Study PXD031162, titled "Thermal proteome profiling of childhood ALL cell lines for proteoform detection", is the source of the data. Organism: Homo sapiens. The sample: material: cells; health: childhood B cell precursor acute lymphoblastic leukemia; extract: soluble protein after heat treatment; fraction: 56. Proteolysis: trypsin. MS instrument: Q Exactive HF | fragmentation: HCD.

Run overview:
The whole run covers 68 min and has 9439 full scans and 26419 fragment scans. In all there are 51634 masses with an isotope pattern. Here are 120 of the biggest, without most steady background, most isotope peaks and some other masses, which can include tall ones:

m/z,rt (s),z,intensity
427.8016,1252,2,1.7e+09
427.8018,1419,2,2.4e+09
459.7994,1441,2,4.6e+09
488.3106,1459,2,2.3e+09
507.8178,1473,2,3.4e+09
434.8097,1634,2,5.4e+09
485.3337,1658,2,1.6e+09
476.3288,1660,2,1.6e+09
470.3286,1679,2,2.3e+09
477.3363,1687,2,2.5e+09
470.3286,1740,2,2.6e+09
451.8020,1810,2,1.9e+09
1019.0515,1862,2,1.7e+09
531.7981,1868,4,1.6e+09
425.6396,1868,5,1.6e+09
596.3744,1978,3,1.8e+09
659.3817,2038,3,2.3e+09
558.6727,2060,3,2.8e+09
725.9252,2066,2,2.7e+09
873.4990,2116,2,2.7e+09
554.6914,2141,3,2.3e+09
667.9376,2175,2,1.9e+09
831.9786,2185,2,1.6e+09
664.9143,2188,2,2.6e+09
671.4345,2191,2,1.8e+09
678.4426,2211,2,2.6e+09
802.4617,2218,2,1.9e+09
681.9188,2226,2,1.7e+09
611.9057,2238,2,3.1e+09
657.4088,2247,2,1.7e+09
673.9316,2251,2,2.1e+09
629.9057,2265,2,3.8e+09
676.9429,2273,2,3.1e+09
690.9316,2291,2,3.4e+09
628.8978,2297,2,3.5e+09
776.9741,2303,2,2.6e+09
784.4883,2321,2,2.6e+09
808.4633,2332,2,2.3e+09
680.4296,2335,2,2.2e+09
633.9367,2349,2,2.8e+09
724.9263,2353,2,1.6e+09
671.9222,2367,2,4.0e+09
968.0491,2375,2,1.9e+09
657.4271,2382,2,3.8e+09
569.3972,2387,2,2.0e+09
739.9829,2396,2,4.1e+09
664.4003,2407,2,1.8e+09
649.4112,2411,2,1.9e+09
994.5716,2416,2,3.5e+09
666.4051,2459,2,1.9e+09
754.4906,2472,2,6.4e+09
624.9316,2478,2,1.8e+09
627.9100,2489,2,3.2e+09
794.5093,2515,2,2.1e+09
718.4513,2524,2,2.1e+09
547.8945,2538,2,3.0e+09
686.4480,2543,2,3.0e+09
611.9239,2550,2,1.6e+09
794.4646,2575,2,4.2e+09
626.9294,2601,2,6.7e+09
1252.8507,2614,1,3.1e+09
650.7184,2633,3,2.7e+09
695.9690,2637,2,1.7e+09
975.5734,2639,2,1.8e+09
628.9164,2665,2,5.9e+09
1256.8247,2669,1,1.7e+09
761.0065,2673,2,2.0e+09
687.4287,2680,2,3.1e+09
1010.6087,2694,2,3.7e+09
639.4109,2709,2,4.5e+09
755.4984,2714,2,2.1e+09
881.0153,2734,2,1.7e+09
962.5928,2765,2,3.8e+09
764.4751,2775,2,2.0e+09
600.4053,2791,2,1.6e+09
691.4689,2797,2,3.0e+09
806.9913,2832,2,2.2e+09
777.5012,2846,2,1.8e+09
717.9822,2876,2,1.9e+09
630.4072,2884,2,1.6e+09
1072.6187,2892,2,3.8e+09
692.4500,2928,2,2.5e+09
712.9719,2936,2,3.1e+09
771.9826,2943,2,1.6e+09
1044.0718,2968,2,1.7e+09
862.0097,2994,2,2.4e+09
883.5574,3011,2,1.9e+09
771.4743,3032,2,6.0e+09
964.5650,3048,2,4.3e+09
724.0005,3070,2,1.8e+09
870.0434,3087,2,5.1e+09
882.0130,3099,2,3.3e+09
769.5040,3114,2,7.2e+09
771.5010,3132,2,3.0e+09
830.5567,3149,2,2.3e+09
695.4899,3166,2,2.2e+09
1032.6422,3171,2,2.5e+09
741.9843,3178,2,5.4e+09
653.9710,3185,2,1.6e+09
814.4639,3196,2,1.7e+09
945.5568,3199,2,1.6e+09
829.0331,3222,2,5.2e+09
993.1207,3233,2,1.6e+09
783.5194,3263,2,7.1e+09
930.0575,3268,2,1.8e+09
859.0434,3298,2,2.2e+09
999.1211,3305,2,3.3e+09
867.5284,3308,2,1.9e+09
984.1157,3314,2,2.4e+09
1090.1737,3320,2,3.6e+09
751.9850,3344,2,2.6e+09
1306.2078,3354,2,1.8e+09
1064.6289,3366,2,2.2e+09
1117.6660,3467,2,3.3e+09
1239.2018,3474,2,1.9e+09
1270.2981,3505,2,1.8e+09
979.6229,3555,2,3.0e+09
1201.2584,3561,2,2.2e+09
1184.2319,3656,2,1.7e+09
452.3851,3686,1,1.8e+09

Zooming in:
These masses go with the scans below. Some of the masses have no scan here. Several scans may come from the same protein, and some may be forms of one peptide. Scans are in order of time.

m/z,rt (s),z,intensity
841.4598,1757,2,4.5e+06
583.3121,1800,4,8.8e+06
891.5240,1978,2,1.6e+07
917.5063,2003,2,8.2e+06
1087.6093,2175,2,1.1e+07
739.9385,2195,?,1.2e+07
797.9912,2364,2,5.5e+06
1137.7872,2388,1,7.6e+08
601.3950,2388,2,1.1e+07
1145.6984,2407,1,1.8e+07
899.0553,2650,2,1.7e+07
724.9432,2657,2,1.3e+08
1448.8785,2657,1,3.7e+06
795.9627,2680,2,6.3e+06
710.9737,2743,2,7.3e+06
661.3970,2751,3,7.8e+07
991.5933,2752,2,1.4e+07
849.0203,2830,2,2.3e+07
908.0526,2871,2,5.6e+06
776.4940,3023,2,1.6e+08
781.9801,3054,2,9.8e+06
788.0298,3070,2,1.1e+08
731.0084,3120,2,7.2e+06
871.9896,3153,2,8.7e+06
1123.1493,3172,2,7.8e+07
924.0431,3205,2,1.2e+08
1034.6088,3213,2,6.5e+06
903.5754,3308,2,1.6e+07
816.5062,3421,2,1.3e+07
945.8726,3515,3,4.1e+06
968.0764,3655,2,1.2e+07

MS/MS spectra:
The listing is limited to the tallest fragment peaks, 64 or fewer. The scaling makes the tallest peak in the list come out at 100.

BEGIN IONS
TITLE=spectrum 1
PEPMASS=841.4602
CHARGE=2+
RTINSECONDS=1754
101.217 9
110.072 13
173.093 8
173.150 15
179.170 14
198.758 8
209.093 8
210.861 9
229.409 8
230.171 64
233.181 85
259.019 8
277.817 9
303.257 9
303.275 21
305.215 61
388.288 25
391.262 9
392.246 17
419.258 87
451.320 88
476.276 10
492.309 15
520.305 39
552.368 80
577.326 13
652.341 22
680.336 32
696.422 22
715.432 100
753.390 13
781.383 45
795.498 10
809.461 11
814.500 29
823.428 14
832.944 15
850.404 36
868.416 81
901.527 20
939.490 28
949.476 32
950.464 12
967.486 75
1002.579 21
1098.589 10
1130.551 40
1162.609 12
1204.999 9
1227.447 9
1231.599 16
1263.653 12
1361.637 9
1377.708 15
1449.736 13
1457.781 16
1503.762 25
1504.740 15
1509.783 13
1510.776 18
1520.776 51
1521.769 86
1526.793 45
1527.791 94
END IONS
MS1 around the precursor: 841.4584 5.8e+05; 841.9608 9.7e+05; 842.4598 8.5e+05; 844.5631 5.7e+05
Leading candidate: [TMTpro]-NTC[Carbamidomethyl]TSVYTK[TMTpro] 99%
From: DNA-dependent protein kinase catalytic subunit (PRKDC, P78527)
Marked peaks: 715.432 is y3 | 451.320 is y1 | 419.258 is b1 | 868.416 is b5 | 552.368 is y2 | 967.486 is b6 | 305.215 is whole tag | 781.383 is b4 | 1130.551 is b7 | 520.305 is b2 | 850.404 is b5-H2O | 949.476 is b6-H2O | 680.336 is b3 | 814.500 is y4 | 939.490 is a6 | 652.341 is a3 | 1002.579 is y6 | 901.527 is y5 | 1231.599 is b8 | 492.309 is a2 | 832.944 is p-NH3++ | 753.390 is a4 | 1162.609 is y7 | 950.464 is b6-NH3 | 1263.653 is y8 | 391.262 is a1

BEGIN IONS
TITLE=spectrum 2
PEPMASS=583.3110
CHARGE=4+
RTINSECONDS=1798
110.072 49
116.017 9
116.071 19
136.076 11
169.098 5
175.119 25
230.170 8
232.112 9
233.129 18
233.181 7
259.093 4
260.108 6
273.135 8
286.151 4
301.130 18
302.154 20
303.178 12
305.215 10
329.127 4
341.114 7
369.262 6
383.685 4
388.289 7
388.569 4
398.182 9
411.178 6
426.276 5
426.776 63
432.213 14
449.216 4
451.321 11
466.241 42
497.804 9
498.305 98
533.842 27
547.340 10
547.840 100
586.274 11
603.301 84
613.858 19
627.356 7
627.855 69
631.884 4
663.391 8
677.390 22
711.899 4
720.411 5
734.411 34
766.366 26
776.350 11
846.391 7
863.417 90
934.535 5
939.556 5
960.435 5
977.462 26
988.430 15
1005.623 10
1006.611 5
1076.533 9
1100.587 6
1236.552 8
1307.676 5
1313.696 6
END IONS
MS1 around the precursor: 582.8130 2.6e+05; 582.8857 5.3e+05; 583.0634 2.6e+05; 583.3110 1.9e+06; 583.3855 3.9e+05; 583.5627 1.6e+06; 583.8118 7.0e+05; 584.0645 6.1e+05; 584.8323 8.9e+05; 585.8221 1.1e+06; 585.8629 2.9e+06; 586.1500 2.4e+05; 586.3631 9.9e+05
Leading candidate: [TMTpro]-K[TMTpro]DE[Methyl]VC[Carbamidomethyl]VNPYHYQR 90%
From: Mothers against decapentaplegic homolog 2 (SMAD2, Q15796) (or a close relative)
Marked peaks: 547.840 is b4++ | 498.305 is b3++ | 863.417 is y6 | 603.301 is y4 | 627.855 is b5++ | 426.776 is b2++ | 110.072 is H immonium | 466.241 is y3 | 734.411 is b7++ | 977.462 is y7 | 766.366 is y5 | 175.119 is y1 | 677.390 is b6++ | 302.154 is y4++ | 301.130 is internal YH | 432.213 is y6++ | 303.178 is y2 | 586.274 is y4-NH3 | 136.076 is Y immonium | 305.215 is whole tag | 232.112 is internal VC[Carbamidomethyl]-CO | 398.182 is internal PYH | 1076.533 is y8 | 273.135 is internal YH-CO | 1236.552 is y9 | 846.391 is y6-NH3 | 260.108 is internal VC[Carbamidomethyl] | 369.262 is b1++ | 960.435 is y7-NH3 | 259.093 is internal DE[Methyl] | 286.151 is y2-NH3 | 383.685 is y5++ | 449.216 is y3-NH3

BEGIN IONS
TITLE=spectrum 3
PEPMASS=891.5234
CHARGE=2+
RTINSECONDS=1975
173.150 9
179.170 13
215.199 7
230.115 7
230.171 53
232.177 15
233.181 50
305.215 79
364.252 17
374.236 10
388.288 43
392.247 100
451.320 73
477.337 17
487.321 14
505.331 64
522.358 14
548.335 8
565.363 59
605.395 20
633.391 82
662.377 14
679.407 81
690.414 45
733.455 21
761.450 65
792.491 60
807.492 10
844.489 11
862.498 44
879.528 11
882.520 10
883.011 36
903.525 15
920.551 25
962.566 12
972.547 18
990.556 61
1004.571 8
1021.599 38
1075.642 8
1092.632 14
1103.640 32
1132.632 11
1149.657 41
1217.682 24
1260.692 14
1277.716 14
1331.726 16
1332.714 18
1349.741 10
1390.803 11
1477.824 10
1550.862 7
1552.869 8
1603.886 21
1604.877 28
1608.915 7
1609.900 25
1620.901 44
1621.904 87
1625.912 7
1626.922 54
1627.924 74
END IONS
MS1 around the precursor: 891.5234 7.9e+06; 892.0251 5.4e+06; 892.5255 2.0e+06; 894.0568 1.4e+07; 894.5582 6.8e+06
Leading candidate: [TMTpro]-SLQGATQLNNK[TMTpro] 99%
From: Histone deacetylase 3 (HDAC3, O15379)
Marked peaks: 392.247 is b1 | 633.391 is b3 | 679.407 is y3 | 305.215 is whole tag | 451.320 is y1 | 761.450 is b5 | 505.331 is b2 | 990.556 is b7 | 792.491 is y4 | 565.363 is y2 | 690.414 is b4 | 862.498 is b6 | 1149.657 is y8 | 1021.599 is y6 | 883.011 is p-NH3++ | 1103.640 is b8 | 920.551 is y5 | 1217.682 is b9 | 733.455 is a5 | 605.395 is a3 | 972.547 is b7-H2O | 477.337 is a2 | 364.252 is a1 | 1331.726 is b10 | 903.525 is y5-NH3 | 487.321 is b2-H2O | 1277.716 is y9 | 662.377 is y3-NH3 | 1092.632 is y7 | 1260.692 is y9-NH3 | 962.566 is a7 | 844.489 is b6-H2O | 1390.803 is y10 | 1132.632 is y8-NH3 | 882.520 is p-H2O++ | 548.335 is y2-NH3 | 1075.642 is a8 | 1004.571 is y6-NH3 | 230.115 is internal TQ

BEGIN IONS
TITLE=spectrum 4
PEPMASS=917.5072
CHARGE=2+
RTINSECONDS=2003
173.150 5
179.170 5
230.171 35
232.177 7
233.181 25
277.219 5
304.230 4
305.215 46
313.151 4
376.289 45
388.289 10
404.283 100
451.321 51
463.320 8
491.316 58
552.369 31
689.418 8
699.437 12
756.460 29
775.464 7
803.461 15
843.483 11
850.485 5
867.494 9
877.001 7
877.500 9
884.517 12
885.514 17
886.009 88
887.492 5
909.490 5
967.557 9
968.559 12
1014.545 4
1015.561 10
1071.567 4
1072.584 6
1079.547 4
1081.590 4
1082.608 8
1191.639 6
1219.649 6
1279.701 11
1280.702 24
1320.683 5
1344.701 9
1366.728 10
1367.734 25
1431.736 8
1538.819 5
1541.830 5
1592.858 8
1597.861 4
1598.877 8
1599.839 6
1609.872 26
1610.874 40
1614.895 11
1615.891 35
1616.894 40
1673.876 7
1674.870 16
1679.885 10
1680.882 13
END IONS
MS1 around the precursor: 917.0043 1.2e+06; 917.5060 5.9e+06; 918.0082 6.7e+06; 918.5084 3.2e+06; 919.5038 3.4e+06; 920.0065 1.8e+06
Leading candidate: [TMTpro]-VSPTNM[Oxidation]QGFTK[TMTpro] 99%
From: Histone deacetylase 3 (HDAC3, O15379)
Marked peaks: 404.283 is b1 | 491.316 is b2 | 451.321 is y1 | 305.215 is whole tag | 376.289 is a1 | 552.369 is y2 | 756.460 is y4 | 803.461 is b5 | 884.517 is y5 | 699.437 is y3 | 1279.701 is y9-CH4SO | 1366.728 is y10-CH4SO | 867.494 is y5-NH3 | 967.557 is y6-CH4SO | 689.418 is b4 | 463.320 is a2 | 775.464 is a5 | 313.151 is internal PTN

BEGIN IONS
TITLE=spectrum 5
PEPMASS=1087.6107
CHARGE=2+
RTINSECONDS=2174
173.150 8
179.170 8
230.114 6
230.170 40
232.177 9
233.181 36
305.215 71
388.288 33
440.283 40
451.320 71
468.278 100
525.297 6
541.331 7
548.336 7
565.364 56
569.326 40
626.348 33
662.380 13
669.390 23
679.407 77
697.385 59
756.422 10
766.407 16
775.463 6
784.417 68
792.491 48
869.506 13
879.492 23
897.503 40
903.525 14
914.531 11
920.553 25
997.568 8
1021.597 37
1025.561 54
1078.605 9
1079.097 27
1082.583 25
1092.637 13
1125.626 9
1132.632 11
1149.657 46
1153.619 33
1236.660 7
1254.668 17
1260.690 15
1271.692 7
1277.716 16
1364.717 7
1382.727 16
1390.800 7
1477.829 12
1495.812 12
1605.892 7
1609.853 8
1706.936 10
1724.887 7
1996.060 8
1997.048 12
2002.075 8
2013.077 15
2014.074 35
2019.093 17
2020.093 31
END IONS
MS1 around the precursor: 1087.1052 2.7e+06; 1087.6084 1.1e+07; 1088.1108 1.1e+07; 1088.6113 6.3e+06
Compared with scan 3, the neutral mass is about 392.17 Da heavier. The peaks in common include scan 3's y3, y4, y5, y6, y7, y8, y9 and y10. Moved by the same mass: scan 3's b1 to 784.417 (b5 here), b2 to 897.503 (b6 here), b3 to 1025.561 (b7 here), b4 to 1082.583 (b8 here), b5 to 1153.619 (b9 here).
Leading candidate: [TMTpro]-YTGASLQGATQLNNK[TMTpro] 99%
From: Histone deacetylase 3 (HDAC3, O15379)
Marked peaks: 468.278 is b1 | 679.407 is y3 | 305.215 is whole tag | 451.320 is y1 | 784.417 is b5 | 697.385 is b4 | 565.364 is y2 | 1025.561 is b7 | 792.491 is y4 | 1149.657 is y8 | 440.283 is a1 | 569.326 is b2 | 897.503 is b6 | 1021.597 is y6 | 626.348 is b3 | 1153.619 is b9 | 1079.097 is p-NH3++ | 1082.583 is b8 | 920.553 is y5 | 669.390 is a4 | 879.492 is b6-H2O | 1254.668 is b10 | 1382.727 is b11 | 1277.716 is y9 | 766.407 is b5-H2O | 1260.690 is y9-NH3 | 903.525 is y5-NH3 | 869.506 is a6 | 1092.637 is y7 | 662.380 is y3-NH3 | 1477.829 is y11 | 1495.812 is b12 | 1132.632 is y8-NH3 | 1706.936 is y14 | 756.422 is a5 | 1125.626 is a9 | 1078.605 is p-H2O++ | 1609.853 is b13 | 997.568 is a7 | 548.336 is y2-NH3 | 541.331 is a2 | 1390.800 is y10 | 1236.660 is b10-H2O | 1605.892 is y13 | 1364.717 is b11-H2O | 230.114 is internal TQ | 775.463 is y4-NH3

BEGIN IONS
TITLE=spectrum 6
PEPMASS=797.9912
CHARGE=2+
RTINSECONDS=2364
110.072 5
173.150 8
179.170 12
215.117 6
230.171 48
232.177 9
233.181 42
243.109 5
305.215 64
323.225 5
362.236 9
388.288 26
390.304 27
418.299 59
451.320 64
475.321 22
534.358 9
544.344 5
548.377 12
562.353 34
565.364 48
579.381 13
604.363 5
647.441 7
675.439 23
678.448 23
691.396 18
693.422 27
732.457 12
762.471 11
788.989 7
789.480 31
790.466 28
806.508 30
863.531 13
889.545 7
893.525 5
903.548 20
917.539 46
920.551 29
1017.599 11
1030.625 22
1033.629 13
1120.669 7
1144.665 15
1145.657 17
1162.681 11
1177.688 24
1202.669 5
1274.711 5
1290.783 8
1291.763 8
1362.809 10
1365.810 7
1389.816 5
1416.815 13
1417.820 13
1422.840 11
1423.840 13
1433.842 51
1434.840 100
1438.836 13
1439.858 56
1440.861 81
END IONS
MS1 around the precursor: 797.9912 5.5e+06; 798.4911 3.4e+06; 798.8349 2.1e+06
Leading candidate: [TMTpro]-LGSLGGQINK[TMTpro] 99%
From: DNA-dependent protein kinase catalytic subunit (PRKDC, P78527)
Marked peaks: 305.215 is whole tag | 451.320 is y1 | 418.299 is b1 | 565.364 is y2 | 917.539 is b7 | 562.353 is b3 | 789.480 is b6 | 806.508 is y4 | 920.551 is y6 | 390.304 is a1 | 1177.688 is y9 | 678.448 is y3 | 675.439 is b4 | 475.321 is b2 | 1030.625 is b8 | 1144.665 is b9 | 863.531 is y5 | 1033.629 is y7 | 732.457 is b5 | 534.358 is a3 | 647.441 is a4 | 1120.669 is y8 | 889.545 is a7 | 788.989 is p-H2O++ | 243.109 is internal GGQ | 544.344 is b3-H2O

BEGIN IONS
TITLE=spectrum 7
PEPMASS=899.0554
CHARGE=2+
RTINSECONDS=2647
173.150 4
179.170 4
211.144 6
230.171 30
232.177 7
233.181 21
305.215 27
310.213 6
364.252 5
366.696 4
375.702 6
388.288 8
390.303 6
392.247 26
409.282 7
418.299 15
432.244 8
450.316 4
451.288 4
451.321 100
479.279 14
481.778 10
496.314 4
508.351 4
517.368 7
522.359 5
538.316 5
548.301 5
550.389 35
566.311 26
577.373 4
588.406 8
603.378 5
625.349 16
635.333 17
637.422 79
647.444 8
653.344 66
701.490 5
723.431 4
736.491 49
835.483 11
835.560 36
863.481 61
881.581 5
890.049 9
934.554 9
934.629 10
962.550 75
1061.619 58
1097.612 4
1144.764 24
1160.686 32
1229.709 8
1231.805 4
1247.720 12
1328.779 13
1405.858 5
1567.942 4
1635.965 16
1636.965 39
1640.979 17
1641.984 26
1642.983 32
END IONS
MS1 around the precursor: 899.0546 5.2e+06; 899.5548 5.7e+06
Leading candidate: [TMTpro]-SSSSPLVVVSVK[TMTpro] 99%
From: RAD51-associated protein 1 (RAD51AP1, Q96B01)
Marked peaks: 451.321 is y1 | 637.422 is y3 | 962.550 is b7 | 653.344 is b4 | 863.481 is b6 | 1061.619 is b8 | 736.491 is y4 | 835.560 is y5 | 550.389 is y2 | 1160.686 is b9 | 305.215 is whole tag | 566.311 is b3 | 392.247 is b1 | 1144.764 is y8 | 635.333 is b4-H2O | 625.349 is a4 | 479.279 is b2 | 1328.779 is b11-H2O | 1247.720 is b10 | 835.483 is a6 | 934.629 is y6 | 934.554 is a7 | 890.049 is p-H2O++ | 1229.709 is b10-H2O | 409.282 is internal PLVV | 310.213 is internal PLV | 211.144 is internal PL | 538.316 is a3 | 1405.858 is y11 | 548.301 is b3-H2O | 364.252 is a1 | 1231.805 is y9 | 508.351 is internal PLVVV | 451.288 is a2

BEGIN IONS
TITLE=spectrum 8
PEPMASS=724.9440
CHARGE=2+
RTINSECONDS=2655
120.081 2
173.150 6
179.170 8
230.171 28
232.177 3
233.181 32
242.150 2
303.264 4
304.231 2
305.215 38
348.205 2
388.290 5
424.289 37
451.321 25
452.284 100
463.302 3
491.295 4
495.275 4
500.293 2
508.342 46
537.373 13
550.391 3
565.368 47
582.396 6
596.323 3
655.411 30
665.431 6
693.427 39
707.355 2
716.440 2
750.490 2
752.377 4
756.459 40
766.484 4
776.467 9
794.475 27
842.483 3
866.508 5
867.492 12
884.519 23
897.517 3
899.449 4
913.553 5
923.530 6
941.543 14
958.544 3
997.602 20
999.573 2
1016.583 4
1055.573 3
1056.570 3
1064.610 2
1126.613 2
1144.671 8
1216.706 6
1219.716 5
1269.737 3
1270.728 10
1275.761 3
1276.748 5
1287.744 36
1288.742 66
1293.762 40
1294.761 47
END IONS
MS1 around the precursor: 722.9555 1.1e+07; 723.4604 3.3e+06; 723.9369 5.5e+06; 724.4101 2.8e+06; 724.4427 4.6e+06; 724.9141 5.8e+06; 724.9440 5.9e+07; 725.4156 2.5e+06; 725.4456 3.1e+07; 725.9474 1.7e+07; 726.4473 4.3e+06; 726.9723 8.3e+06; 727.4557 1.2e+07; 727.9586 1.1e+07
Leading candidate: [TMTpro]-FIQTFGK[TMTpro] 99%
From: DNA-dependent protein kinase catalytic subunit (PRKDC, P78527)
Marked peaks: 452.284 is b1 | 565.368 is b2 | 508.342 is y2 | 756.459 is y4 | 693.427 is b3 | 305.215 is whole tag | 424.289 is a1 | 655.411 is y3 | 794.475 is b4 | 451.321 is y1 | 884.519 is y5 | 997.602 is y6 | 941.543 is b5 | 537.373 is a2 | 867.492 is y5-NH3 | 776.467 is b4-H2O | 923.530 is b5-H2O | 665.431 is a3 | 866.508 is y5-H2O | 913.553 is a5 | 766.484 is a4 | 242.150 is internal IQ | 120.081 is F immonium

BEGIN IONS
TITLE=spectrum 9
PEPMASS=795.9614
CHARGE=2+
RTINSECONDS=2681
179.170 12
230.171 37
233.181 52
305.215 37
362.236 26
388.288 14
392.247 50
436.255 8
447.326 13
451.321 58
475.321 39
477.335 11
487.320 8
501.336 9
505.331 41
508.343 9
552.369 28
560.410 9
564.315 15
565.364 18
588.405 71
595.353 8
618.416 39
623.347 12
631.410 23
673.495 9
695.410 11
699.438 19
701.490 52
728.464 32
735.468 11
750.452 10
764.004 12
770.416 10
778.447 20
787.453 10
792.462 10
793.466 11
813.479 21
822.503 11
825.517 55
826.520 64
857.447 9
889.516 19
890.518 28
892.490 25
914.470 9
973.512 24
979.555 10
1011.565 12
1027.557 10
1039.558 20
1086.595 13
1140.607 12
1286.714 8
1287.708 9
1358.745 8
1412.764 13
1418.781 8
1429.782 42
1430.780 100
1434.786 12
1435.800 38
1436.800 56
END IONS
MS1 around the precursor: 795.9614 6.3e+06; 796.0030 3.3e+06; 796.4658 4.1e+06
Leading candidate: [TMTpro]-SLLC[Carbamidomethyl]NFTK[TMTpro] 99%
From: DNA-dependent protein kinase catalytic subunit (PRKDC, P78527)
Marked peaks: 451.321 is y1 | 392.247 is b1 | 505.331 is b2 | 618.416 is b3 | 305.215 is whole tag | 552.369 is y2 | 892.490 is b5 | 973.512 is y5 | 813.479 is y4 | 1039.558 is b6 | 778.447 is b4 | 699.438 is y3 | 1086.595 is y6 | 1140.607 is b7 | 1011.565 is a6 | 477.335 is a2 | 750.452 is a4 | 787.453 is p-NH3++ | 487.320 is b2-H2O

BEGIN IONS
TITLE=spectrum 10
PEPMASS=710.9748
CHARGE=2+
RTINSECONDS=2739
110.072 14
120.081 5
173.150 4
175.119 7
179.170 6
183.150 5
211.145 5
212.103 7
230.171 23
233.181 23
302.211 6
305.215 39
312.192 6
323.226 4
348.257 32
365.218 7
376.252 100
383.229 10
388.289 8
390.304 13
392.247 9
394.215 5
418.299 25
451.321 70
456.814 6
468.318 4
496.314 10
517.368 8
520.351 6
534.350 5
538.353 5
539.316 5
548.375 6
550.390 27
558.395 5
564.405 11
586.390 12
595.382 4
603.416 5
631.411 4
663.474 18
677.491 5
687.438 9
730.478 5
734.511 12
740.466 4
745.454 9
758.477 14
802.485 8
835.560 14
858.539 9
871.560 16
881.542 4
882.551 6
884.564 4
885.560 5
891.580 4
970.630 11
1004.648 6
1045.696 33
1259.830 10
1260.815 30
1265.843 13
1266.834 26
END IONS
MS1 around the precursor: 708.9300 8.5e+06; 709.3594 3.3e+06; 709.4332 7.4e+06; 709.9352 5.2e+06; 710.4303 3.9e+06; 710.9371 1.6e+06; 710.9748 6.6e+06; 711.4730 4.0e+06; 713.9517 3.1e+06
Leading candidate: [TMTpro]-APLTALVK[TMTpro] 99%
From: DNA-dependent protein kinase catalytic subunit (PRKDC, P78527)
Marked peaks: 376.252 is b1 | 451.321 is y1 | 305.215 is whole tag | 1045.696 is y7 | 348.257 is a1 | 550.390 is y2 | 663.474 is y3 | 871.560 is b6 | 758.477 is b5 | 835.560 is y5 | 734.511 is y4 | 586.390 is b3 | 970.630 is b7 | 496.314 is internal PLTAL | 383.229 is internal PLTA | 687.438 is b4 | 312.192 is internal PLT | 211.145 is internal PL | 558.395 is a3 | 183.150 is internal PL-CO | 730.478 is a5 | 595.382 is internal PLTALV | 740.466 is b5-H2O

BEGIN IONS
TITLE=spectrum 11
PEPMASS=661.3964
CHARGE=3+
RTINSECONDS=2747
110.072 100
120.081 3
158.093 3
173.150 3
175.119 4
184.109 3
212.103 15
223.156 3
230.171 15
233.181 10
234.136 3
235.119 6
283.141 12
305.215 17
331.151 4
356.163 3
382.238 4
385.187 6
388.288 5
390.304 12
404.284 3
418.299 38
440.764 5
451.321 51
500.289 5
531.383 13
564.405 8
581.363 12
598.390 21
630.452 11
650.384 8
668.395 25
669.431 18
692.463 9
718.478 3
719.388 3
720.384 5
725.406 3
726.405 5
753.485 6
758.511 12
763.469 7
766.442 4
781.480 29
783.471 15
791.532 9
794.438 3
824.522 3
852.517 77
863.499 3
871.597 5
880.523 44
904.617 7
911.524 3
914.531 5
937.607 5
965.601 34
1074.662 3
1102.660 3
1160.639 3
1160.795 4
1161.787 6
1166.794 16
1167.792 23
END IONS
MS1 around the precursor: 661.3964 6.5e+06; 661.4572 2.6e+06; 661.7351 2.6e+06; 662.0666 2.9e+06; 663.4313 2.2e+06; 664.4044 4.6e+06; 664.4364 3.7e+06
Leading candidate: [TMTpro]-LYSLALHPNAFK[TMTpro] 99%
From: DNA-dependent protein kinase catalytic subunit (PRKDC, P78527)
Marked peaks: 110.072 is H immonium | 852.517 is b5 | 451.321 is y1 | 880.523 is y5 | 418.299 is b1 | 965.601 is b6 | 781.480 is b4 | 668.395 is b3 | 598.390 is y2 | 669.431 is y3 | 305.215 is whole tag | 783.471 is y4 | 212.103 is internal PN | 581.363 is b2 | 390.304 is a1 | 283.141 is internal PNA | 650.384 is b3-H2O | 763.469 is b4-H2O | 235.119 is internal HP | 753.485 is a4 | 440.764 is y5++ | 937.607 is a6 | 766.442 is b11++ | 120.081 is F immonium | 824.522 is a5 | 863.499 is y5-NH3 | 1074.662 is a7 | 1102.660 is b7 | 184.109 is internal PN-CO

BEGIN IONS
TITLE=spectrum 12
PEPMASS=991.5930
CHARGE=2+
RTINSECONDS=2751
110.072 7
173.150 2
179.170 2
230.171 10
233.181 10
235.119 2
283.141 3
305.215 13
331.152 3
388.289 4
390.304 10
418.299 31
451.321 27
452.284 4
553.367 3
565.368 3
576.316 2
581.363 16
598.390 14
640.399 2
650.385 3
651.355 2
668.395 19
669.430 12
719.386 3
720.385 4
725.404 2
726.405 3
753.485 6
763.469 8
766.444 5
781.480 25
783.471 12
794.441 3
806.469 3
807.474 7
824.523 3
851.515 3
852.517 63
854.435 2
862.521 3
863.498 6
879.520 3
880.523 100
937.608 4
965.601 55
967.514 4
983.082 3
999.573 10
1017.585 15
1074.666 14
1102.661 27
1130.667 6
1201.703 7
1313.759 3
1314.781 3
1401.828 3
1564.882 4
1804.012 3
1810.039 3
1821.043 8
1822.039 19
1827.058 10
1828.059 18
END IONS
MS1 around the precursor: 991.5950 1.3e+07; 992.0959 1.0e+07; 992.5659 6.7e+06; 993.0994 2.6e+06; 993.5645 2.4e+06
Same neutral mass as scan 11, in a different charge state and at about the same time. Recurring here: scan 11's b5, b6, b7, y1, y2, y3, y4 and y5.
Leading candidate: [TMTpro]-LYSLALHPNAFK[TMTpro] 99%
From: DNA-dependent protein kinase catalytic subunit (PRKDC, P78527)
Marked peaks: 880.523 is y5 | 852.517 is b5 | 965.601 is b6 | 418.299 is b1 | 1102.661 is b7 | 451.321 is y1 | 781.480 is b4 | 668.395 is b3 | 581.363 is b2 | 1017.585 is y6 | 598.390 is y2 | 1074.666 is a7 | 305.215 is whole tag | 783.471 is y4 | 669.430 is y3 | 390.304 is a1 | 763.469 is b4-H2O | 1201.703 is y8 | 110.072 is H immonium | 753.485 is a4 | 863.498 is y5-NH3 | 1130.667 is y7 | 937.608 is a6 | 1564.882 is y11 | 1401.828 is y10 | 1314.781 is y9 | 650.385 is b3-H2O | 1313.759 is b9 | 553.367 is a2 | 983.082 is p-NH3++ | 824.523 is a5 | 283.141 is internal PNA | 235.119 is internal HP | 640.399 is a3

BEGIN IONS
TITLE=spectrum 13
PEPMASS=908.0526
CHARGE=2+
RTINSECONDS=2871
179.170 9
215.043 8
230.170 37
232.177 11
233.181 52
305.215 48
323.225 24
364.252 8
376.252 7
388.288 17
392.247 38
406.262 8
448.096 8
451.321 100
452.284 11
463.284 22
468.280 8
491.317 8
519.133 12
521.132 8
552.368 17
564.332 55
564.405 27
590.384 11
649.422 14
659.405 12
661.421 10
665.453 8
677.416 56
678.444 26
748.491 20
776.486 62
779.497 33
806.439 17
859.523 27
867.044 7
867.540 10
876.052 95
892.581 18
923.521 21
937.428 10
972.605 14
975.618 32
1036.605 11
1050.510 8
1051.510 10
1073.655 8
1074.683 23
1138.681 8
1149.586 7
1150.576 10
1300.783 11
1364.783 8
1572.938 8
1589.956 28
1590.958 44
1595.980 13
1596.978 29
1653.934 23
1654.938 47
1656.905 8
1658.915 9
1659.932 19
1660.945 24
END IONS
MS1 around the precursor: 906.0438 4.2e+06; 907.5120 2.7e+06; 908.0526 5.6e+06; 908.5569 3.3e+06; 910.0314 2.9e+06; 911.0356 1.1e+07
Leading candidate: [TMTpro]-SATIVM[Oxidation]LTNLK[TMTpro] 99%
From: Receptor-type tyrosine-protein phosphatase epsilon (PTPRE, P23469)
Marked peaks: 451.321 is y1 | 876.052 is p-CH4SO++ | 776.486 is b5 | 677.416 is b4 | 564.332 is b3 | 305.215 is whole tag | 392.247 is b1 | 779.497 is y4 | 975.618 is y6-CH4SO | 859.523 is b6-CH4SO | 564.405 is y2 | 678.444 is y3 | 1074.683 is y7-CH4SO | 463.284 is b2 | 923.521 is b6 | 748.491 is a5 | 892.581 is y5 | 649.422 is a4 | 972.605 is b7-CH4SO | 659.405 is b4-H2O | 1300.783 is b10-CH4SO | 1036.605 is b7 | 661.421 is y3-NH3 | 364.252 is a1 | 1073.655 is b8-CH4SO | 1364.783 is b10 | 1138.681 is y7

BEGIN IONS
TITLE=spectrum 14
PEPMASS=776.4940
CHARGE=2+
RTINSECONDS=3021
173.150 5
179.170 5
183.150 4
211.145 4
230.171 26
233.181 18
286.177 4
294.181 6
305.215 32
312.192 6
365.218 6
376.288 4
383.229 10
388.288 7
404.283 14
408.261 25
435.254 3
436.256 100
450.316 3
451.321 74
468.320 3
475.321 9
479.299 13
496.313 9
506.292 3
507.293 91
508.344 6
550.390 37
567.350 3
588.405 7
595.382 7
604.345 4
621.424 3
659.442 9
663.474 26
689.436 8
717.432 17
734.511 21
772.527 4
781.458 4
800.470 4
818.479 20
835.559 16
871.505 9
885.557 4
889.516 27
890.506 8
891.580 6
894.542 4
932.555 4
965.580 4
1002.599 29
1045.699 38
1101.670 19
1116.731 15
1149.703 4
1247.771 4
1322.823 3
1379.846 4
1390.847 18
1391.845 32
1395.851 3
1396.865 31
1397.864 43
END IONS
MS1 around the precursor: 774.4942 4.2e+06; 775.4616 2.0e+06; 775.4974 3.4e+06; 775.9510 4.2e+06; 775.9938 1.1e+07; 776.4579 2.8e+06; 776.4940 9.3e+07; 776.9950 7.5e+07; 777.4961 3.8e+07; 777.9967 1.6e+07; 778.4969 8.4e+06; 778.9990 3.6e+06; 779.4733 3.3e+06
Relative to scan 10, this peptide measures about 131.04 Da heavier. The peaks in common include scan 10's y1, y2, y3, y4, y5 and y7. Shifted by that mass: scan 10's b1 to 507.293 (b2 here), b3 to 717.432 (b4 here), b4 to 818.479 (b5 here), b5 to 889.516 (b6 here), b6 to 1002.599 (b7 here).
Leading candidate: [TMTpro]-MAPLTALVK[TMTpro] 99%
From: DNA-dependent protein kinase catalytic subunit (PRKDC, P78527)
Marked peaks: 436.256 is b1 | 507.293 is b2 | 451.321 is y1 | 1045.699 is y7 | 550.390 is y2 | 305.215 is whole tag | 1002.599 is b7 | 889.516 is b6 | 663.474 is y3 | 408.261 is a1 | 734.511 is y4 | 818.479 is b5 | 1101.670 is b8 | 717.432 is b4 | 835.559 is y5 | 1116.731 is y8 | 479.299 is a2 | 383.229 is internal APLT | 871.505 is b6-H2O | 496.313 is internal PLTAL | 689.436 is a4 | 595.382 is internal PLTALV | 312.192 is internal PLT | 294.181 is internal PLT-H2O | 800.470 is b5-H2O | 211.145 is internal PL | 604.345 is b3 | 183.150 is internal PL-CO | 286.177 is internal LTA

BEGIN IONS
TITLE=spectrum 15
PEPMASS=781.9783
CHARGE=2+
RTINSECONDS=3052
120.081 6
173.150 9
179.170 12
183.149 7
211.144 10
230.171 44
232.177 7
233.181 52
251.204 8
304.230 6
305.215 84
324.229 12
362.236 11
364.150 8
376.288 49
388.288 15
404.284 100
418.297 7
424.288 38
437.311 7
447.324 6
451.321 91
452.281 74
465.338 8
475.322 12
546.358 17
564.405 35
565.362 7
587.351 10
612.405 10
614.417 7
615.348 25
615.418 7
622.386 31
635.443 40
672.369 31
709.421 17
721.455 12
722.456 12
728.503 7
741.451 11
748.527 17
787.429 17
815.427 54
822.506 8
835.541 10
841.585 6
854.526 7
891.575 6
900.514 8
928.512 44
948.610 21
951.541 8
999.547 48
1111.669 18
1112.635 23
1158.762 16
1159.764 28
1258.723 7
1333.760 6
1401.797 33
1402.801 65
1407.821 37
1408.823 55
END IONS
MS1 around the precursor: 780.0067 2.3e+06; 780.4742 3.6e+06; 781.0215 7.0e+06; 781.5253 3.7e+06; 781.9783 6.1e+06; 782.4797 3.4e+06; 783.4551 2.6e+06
Leading candidate: [TMTpro]-FYGE[Methyl]LALK[TMTpro] 90%
From: DNA-dependent protein kinase catalytic subunit (PRKDC, P78527)
Marked peaks: 451.321 is y1 | 305.215 is whole tag | 452.281 is b1 | 815.427 is b4 | 999.547 is b6 | 928.512 is b5 | 635.443 is y3 | 424.288 is a1 | 564.405 is y2 | 672.369 is b3 | 615.348 is b2 | 1112.635 is b7 | 948.610 is y6 | 1111.669 is y7 | 748.527 is y4 | 787.429 is a4 | 587.351 is a2 | 900.514 is a5 | 364.150 is internal YGE[Methyl] | 120.081 is F immonium

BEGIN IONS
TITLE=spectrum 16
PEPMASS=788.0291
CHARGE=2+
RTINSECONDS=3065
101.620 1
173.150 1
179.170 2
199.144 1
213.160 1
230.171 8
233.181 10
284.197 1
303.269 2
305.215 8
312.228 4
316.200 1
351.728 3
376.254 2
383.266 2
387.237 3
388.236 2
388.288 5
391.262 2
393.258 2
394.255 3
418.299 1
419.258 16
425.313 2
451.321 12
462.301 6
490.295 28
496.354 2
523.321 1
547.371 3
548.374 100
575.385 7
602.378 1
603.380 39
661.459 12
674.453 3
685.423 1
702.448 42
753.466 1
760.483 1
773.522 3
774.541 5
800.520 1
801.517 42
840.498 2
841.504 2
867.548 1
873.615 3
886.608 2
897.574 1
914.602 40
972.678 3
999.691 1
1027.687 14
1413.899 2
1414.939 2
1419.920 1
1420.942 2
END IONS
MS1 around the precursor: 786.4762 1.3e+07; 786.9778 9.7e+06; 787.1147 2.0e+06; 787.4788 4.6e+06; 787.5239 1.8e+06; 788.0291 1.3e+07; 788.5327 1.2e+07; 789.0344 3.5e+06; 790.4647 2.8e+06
Leading candidate: [TMTpro]-NAIVVLIPK[TMTpro] 99%
From: Exosome complex exonuclease RRP44 (DIS3, Q9Y2L1)
Marked peaks: 548.374 is y2 | 801.517 is b5 | 702.448 is b4 | 914.602 is b6 | 603.380 is b3 | 490.295 is b2 | 419.258 is b1 | 1027.687 is b7 | 451.321 is y1 | 661.459 is y3 | 305.215 is whole tag | 575.385 is a3 | 462.301 is a2 | 774.541 is y4 | 312.228 is internal IVV | 873.615 is y5 | 972.678 is y6 | 674.453 is a4 | 773.522 is a5 | 391.262 is a1 | 383.266 is internal AIVV | 886.608 is a6 | 425.313 is internal IVVL | 199.144 is internal VV | 897.574 is b6-NH3 | 213.160 is internal IV | 999.691 is a7 | 685.423 is b4-NH3 | 284.197 is internal AIV

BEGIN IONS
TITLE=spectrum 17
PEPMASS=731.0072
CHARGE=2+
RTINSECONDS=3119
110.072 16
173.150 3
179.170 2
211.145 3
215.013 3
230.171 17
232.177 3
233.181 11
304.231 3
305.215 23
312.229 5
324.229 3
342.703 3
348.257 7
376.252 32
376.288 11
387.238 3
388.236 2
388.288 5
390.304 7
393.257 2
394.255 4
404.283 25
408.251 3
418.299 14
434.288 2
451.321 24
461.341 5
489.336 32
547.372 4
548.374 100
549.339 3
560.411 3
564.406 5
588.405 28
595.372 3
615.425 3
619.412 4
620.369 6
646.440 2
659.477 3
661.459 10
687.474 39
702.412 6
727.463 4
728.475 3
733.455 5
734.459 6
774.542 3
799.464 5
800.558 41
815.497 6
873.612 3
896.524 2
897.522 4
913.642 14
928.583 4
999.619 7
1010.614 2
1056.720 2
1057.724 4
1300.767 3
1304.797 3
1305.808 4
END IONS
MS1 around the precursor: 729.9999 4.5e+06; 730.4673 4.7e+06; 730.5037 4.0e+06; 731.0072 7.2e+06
Against scan 16, the neutral mass is about 114.04 Da lighter. The peaks in common include that scan's y1, y2, y3, y4 and y5. Shifted by that mass: that scan's b2 to 376.252 (b1 here), b3 to 489.336 (b2 here), b4 to 588.405 (b3 here), b5 to 687.474 (b4 here), b6 to 800.558 (b5 here).
Leading candidate: [TMTpro]-AIVVLIPK[TMTpro] 99%
From: Exosome complex exonuclease RRP44 (DIS3, Q9Y2L1)
Marked peaks: 548.374 is y2 | 800.558 is b5 | 687.474 is b4 | 489.336 is b2 | 376.252 is b1 | 588.405 is b3 | 451.321 is y1 | 305.215 is whole tag | 913.642 is b6 | 661.459 is y3 | 348.257 is a1 | 312.229 is internal IVV | 461.341 is a2 | 211.145 is internal IP | 560.411 is a3 | 873.612 is y5 | 774.542 is y4 | 324.229 is internal LIP | 659.477 is a4

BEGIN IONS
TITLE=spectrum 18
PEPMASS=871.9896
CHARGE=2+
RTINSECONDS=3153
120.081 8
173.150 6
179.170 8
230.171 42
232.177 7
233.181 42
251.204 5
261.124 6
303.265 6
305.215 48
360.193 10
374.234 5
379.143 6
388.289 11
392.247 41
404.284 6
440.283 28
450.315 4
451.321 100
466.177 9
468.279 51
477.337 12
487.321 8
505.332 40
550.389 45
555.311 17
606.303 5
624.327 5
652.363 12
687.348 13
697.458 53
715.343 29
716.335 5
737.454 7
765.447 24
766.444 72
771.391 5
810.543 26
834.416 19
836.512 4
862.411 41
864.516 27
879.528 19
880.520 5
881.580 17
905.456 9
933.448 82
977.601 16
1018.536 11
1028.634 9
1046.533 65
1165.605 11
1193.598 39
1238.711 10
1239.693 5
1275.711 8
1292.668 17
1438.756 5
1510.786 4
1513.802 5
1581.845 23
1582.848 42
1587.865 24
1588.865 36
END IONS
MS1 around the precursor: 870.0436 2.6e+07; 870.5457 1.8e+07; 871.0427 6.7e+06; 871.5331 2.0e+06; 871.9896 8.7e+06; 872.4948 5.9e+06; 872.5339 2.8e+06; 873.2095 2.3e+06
Leading candidate: [TMTpro]-YSC[Carbamidomethyl]FALFVK[TMTpro] 90%
From: DNA-dependent protein kinase catalytic subunit (PRKDC, P78527)
Marked peaks: 451.321 is y1 | 933.448 is b5 | 1046.533 is b6 | 697.458 is y3 | 468.279 is b1 | 305.215 is whole tag | 550.389 is y2 | 862.411 is b4 | 1193.598 is b7 | 715.343 is b3 | 440.283 is a1 | 810.543 is y4 | 834.416 is a4 | 555.311 is b2 | 1292.668 is b8 | 881.580 is y5 | 687.348 is a3 | 1018.536 is a6 | 1165.605 is a7 | 466.177 is internal SC[Carbamidomethyl]FA | 905.456 is a5 | 1275.711 is y8 | 120.081 is F immonium | 379.143 is internal C[Carbamidomethyl]FA

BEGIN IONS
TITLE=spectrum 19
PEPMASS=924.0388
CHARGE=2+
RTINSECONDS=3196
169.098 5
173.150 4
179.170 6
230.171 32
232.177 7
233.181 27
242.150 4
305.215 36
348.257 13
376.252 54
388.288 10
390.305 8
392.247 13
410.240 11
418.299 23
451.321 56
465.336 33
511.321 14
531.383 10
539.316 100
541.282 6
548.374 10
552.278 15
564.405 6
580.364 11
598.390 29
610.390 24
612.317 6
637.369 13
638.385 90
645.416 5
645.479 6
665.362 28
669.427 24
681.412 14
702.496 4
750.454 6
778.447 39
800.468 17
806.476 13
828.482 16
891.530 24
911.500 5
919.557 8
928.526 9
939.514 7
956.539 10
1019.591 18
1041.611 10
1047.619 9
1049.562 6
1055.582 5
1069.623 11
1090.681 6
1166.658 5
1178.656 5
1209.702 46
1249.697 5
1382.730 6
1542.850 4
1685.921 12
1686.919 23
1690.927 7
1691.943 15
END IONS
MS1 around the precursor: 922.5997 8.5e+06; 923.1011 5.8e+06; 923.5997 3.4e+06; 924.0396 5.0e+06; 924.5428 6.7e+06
Leading candidate: [TMTpro]-AYVPALQMAFK[TMTpro] 99%
From: DNA-dependent protein kinase catalytic subunit (PRKDC, P78527)
Marked peaks: 539.316 is b2 | 638.385 is b3 | 451.321 is y1 | 376.252 is b1 | 1209.702 is y8 | 305.215 is whole tag | 598.390 is y2 | 610.390 is a3 | 669.427 is y3 | 800.468 is y4 | 511.321 is a2 | 806.476 is b5 | 348.257 is a1 | 410.240 is internal PALQ | 1041.611 is y6 | 928.526 is y5 | 1047.619 is b7 | 919.557 is b6 | 612.317 is internal PALQMA | 541.282 is internal PALQM | 1249.697 is b9 | 1178.656 is b8 | 169.098 is internal PA | 911.500 is y5-NH3 | 242.150 is internal LQ

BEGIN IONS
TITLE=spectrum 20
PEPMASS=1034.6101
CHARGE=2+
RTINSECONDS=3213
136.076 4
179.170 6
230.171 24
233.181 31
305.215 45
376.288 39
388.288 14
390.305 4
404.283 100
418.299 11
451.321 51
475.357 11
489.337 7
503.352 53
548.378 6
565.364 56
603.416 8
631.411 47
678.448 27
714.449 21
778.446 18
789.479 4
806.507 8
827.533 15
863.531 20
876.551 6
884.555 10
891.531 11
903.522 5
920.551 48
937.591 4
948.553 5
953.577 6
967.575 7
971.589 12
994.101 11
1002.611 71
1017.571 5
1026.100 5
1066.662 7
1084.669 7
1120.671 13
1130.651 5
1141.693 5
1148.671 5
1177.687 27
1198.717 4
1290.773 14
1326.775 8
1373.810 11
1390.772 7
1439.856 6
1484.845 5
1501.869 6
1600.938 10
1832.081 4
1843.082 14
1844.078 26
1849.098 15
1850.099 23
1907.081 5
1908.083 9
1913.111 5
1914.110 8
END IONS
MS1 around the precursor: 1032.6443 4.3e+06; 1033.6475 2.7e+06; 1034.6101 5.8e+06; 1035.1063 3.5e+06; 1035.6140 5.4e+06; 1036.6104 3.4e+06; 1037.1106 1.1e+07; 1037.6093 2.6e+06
Relative to scan 6, this peptide measures about 473.24 Da heavier. Shared peaks include scan 6's y1, y2, y3, y4, y5, y6, y8 and y9. Shifted by that mass: scan 6's b1 to 891.531 (b5 here), b2 to 948.553 (b6 here), b4 to 1148.671 (b8 here), b7 to 1390.772 (b11 here).
Leading candidate: [TMTpro]-VVQM[Oxidation]LGSLGGQINK[TMTpro] 99%
From: DNA-dependent protein kinase catalytic subunit (PRKDC, P78527)
Marked peaks: 404.283 is b1 | 1002.611 is p-CH4SO++ | 565.364 is y2 | 503.352 is b2 | 451.321 is y1 | 920.551 is y6 | 631.411 is b3 | 305.215 is whole tag | 376.288 is a1 | 678.448 is y3 | 1177.687 is y9 | 714.449 is b4-CH4SO | 863.531 is y5 | 778.446 is b4 | 827.533 is b5-CH4SO | 1290.773 is y10 | 1120.671 is y8 | 971.589 is b7-CH4SO | 891.531 is b5 | 1373.810 is y11-CH4SO | 475.357 is a2 | 1600.938 is y13-CH4SO | 884.555 is b6-CH4SO | 1326.775 is b11-CH4SO | 603.416 is a3 | 806.507 is y4 | 1084.669 is b8-CH4SO | 1390.772 is b11 | 1439.856 is b12-CH4SO | 1501.869 is y12-CH4SO | 1026.100 is p-NH3++ | 1141.693 is b9-CH4SO | 948.553 is b6 | 1148.671 is b8 | 1130.651 is b8-H2O | 903.522 is y6-NH3 | 1017.571 is b7-H2O | 789.479 is y4-NH3 | 1198.717 is b10-CH4SO

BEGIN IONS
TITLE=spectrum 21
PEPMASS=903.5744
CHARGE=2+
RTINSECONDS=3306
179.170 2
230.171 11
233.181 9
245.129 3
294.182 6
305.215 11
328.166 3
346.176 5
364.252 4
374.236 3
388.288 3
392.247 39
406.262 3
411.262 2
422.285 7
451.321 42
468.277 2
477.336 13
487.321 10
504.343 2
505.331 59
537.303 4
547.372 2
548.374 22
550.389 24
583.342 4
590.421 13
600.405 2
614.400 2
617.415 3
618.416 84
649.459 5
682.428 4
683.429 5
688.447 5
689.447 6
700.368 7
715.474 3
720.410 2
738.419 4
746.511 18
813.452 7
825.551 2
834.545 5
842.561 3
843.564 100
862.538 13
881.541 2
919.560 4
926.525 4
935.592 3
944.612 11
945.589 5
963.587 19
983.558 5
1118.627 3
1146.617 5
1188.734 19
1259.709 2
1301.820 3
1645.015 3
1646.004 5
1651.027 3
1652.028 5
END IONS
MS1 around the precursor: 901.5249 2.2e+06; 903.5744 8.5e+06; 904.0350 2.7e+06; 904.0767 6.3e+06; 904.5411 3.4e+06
Leading candidate: [TMTpro]-SILPFTPPVVK[TMTpro] 99%
From: Mothers against decapentaplegic homolog 2 (SMAD2, Q15796)
Marked peaks: 843.564 is y5 | 618.416 is b3 | 505.331 is b2 | 451.321 is y1 | 392.247 is b1 | 550.389 is y2 | 963.587 is b6 | 1188.734 is y8 | 746.511 is y4 | 862.538 is b5 | 477.336 is a2 | 590.421 is a3 | 944.612 is y6 | 305.215 is whole tag | 487.321 is b2-H2O | 422.285 is y5++ | 294.182 is internal PPV | 649.459 is y3 | 834.545 is a5 | 346.176 is internal PFT | 364.252 is a1 | 1301.820 is y9 | 715.474 is b4 | 245.129 is internal PF | 935.592 is a6 | 328.166 is internal PFT-H2O | 600.405 is b3-H2O

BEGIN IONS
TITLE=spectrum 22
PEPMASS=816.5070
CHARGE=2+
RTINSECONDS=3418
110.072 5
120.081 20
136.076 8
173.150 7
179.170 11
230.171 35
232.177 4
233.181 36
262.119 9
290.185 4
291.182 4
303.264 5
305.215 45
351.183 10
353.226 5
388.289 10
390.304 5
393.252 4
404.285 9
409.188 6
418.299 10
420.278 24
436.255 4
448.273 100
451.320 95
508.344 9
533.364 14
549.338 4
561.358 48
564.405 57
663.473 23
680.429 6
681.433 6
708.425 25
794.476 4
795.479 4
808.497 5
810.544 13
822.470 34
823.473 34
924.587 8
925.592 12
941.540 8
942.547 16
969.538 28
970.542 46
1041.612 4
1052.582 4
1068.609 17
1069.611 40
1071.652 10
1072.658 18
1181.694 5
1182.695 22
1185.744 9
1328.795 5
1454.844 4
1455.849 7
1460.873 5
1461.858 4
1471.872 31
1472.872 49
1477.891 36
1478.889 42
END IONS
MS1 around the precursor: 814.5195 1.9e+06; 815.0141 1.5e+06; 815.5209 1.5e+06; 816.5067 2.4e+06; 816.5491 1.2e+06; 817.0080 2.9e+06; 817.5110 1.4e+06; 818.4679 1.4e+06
Leading candidate: [TMTpro]-E[Methyl]IFNFVLK[TMTpro] 90%
From: DNA-dependent protein kinase catalytic subunit (PRKDC, P78527)
Marked peaks: 448.273 is b1 | 451.320 is y1 | 564.405 is y2 | 561.358 is b2 | 305.215 is whole tag | 823.473 is b4 isotope | 822.470 is b4 | 969.538 is b5 | 708.425 is b3 | 420.278 is a1 | 663.473 is y3 | 120.081 is F immonium | 1068.609 is b6 | 533.364 is a2 | 810.544 is y4 | 1071.652 is y6 | 262.119 is internal FN | 924.587 is y5 | 941.540 is a5 | 409.188 is internal FNF | 680.429 is a3 | 1181.694 is b7 | 795.479 is a4 isotope | 794.476 is a4

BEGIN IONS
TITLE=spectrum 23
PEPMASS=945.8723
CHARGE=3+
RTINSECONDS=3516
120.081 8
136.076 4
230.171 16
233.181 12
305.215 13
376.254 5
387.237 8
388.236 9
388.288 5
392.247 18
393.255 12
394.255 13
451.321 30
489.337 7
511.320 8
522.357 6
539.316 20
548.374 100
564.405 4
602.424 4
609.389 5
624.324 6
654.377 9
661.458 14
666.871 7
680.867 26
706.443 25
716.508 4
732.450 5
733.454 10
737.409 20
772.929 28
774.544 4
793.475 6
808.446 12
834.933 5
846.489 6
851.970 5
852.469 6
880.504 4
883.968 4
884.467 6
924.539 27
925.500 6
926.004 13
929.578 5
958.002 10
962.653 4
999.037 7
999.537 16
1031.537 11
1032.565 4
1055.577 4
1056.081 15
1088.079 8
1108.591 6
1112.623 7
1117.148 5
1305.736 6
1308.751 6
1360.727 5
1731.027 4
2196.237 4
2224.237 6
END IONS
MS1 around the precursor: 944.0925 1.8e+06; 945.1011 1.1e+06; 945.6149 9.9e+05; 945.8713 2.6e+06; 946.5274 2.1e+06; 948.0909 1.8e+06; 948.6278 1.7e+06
Leading candidate: [TMTpro]-SFPPLADRFM[Oxidation]NAVFFLLPK[TMTpro] with an M+1 precursor 60%; [TMTpro]-SFPPLADRFM[Oxidation]N[Deamidated]AVFFLLPK[TMTpro] 35%
The 1 Da shift has two readings: isotope or deamidation.
From: DNA-dependent protein kinase catalytic subunit (PRKDC, P78527)
Marked peaks, taking the likeliest candidate: 548.374 is y2 | 451.321 is y1 | 539.316 is b2 | 392.247 is b1 | 661.458 is y3 | 305.215 is whole tag | 511.320 is a2 | 120.081 is F immonium | 884.467 is b13++ isotope | 1032.565 is b7 | 774.544 is y4 | 883.968 is b13++

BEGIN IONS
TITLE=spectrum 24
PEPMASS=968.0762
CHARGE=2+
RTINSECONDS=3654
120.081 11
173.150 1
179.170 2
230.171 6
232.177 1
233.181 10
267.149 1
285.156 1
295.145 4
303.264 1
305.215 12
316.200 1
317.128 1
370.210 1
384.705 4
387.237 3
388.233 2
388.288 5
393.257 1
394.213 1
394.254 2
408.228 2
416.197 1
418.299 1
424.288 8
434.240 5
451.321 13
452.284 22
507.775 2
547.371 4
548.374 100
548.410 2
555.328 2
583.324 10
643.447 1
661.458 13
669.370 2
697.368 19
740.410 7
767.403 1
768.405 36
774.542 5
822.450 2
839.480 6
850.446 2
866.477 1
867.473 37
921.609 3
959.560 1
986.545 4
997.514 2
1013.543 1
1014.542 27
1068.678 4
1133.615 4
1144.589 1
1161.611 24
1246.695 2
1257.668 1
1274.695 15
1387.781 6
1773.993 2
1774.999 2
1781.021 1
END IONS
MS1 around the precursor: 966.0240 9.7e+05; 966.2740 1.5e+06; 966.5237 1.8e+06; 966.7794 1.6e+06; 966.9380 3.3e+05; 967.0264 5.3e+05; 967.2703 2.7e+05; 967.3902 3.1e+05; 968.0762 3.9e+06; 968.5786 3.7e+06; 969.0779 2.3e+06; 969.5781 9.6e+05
Leading candidate: [TMTpro]-FMNAVFFLLPK[TMTpro] 99%
From: DNA-dependent protein kinase catalytic subunit (PRKDC, P78527)
Marked peaks: 548.374 is y2 | 867.473 is b5 | 768.405 is b4 | 1014.542 is b6 | 1161.611 is b7 | 452.284 is b1 | 697.368 is b3 | 1274.695 is b8 | 661.458 is y3 | 451.321 is y1 | 305.215 is whole tag | 120.081 is F immonium | 583.324 is b2 | 424.288 is a1 | 740.410 is a4 | 839.480 is a5 | 1387.781 is b9 | 774.542 is y4 | 1133.615 is a7 | 986.545 is a6 | 295.145 is internal FF | 1068.678 is y6 | 921.609 is y5 | 408.228 is internal FFL | 1246.695 is a8 | 850.446 is b5-NH3 | 669.370 is a3 | 555.328 is a2 | 997.514 is b6-NH3 | 1144.589 is b7-NH3 | 643.447 is y3-H2O | 394.213 is internal VFF | 317.128 is internal MNA | 285.156 is internal NAV | 1257.668 is b8-NH3 | 267.149 is internal FF-CO | 416.197 is internal MNAV | 959.560 is p-NH3++

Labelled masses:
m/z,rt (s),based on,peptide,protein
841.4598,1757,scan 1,[TMTpro]-NTC[Carbamidomethyl]TSVYTK[TMTpro],PRKDC
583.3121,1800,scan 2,[TMTpro]-K[TMTpro]DE[Methyl]VC[Carbamidomethyl]VNPYHYQR,SMAD2 (or a close relative)
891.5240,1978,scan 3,[TMTpro]-SLQGATQLNNK[TMTpro],HDAC3
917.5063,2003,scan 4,[TMTpro]-VSPTNM[Oxidation]QGFTK[TMTpro],HDAC3
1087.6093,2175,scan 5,[TMTpro]-YTGASLQGATQLNNK[TMTpro],HDAC3
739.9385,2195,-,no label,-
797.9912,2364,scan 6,[TMTpro]-LGSLGGQINK[TMTpro],PRKDC
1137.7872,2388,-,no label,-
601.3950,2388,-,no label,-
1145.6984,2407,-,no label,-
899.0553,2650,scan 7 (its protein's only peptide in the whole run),[TMTpro]-SSSSPLVVVSVK[TMTpro],RAD51AP1 (rests on one peptide)
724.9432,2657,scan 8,[TMTpro]-FIQTFGK[TMTpro],PRKDC
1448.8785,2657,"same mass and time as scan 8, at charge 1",[TMTpro]-FIQTFGK[TMTpro],PRKDC
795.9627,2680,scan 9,[TMTpro]-SLLC[Carbamidomethyl]NFTK[TMTpro],PRKDC
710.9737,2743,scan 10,[TMTpro]-APLTALVK[TMTpro],PRKDC
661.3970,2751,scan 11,[TMTpro]-LYSLALHPNAFK[TMTpro],PRKDC
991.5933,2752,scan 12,[TMTpro]-LYSLALHPNAFK[TMTpro],PRKDC
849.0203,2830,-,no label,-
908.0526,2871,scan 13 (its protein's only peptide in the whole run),[TMTpro]-SATIVM[Oxidation]LTNLK[TMTpro],PTPRE (rests on one peptide)
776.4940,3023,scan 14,[TMTpro]-MAPLTALVK[TMTpro],PRKDC
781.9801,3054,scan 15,[TMTpro]-FYGE[Methyl]LALK[TMTpro],PRKDC
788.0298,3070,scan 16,[TMTpro]-NAIVVLIPK[TMTpro],DIS3
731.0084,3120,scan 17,[TMTpro]-AIVVLIPK[TMTpro],DIS3
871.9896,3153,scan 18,[TMTpro]-YSC[Carbamidomethyl]FALFVK[TMTpro],PRKDC
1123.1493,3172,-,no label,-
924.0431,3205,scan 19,[TMTpro]-AYVPALQMAFK[TMTpro],PRKDC
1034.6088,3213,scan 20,[TMTpro]-VVQM[Oxidation]LGSLGGQINK[TMTpro],PRKDC
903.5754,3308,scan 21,[TMTpro]-SILPFTPPVVK[TMTpro],SMAD2
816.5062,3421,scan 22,[TMTpro]-E[Methyl]IFNFVLK[TMTpro],PRKDC
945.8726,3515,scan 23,[TMTpro]-SFPPLADRFM[Oxidation]NAVFFLLPK[TMTpro] with an M+1 precursor (uncertain),PRKDC
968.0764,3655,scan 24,[TMTpro]-FMNAVFFLLPK[TMTpro],PRKDC

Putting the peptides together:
- Scans 1, 6, 8, 9, 10, 11, 12, 14, 15, 18, 19, 20, 22, 23 and 24: 14 peptides of DNA-dependent protein kinase catalytic subunit (PRKDC, P78527). These scans cover residues 109-117, 156-163, 229-236, 247-254, 701-709, 747-757, 855-868, 1063-1074, 2094-2102, 2370-2388 and 3632-3638 of its 4128 residues.
- Scans 2 and 21: 2 peptides of Mothers against decapentaplegic homolog 2 (SMAD2, Q15796). These scans cover residues 3-13 and 157-169 of its 467 residues. 1 of the peptides could also come from a close relative.
- Scans 3, 4 and 5: 3 peptides of Histone deacetylase 3 (HDAC3, O15379). These scans cover residues 73-83 and 107-121 of its 428 residues.
- Scans 16 and 17: 2 peptides of Exosome complex exonuclease RRP44 (DIS3, Q9Y2L1). These scans cover residues 858-866 of its 958 residues.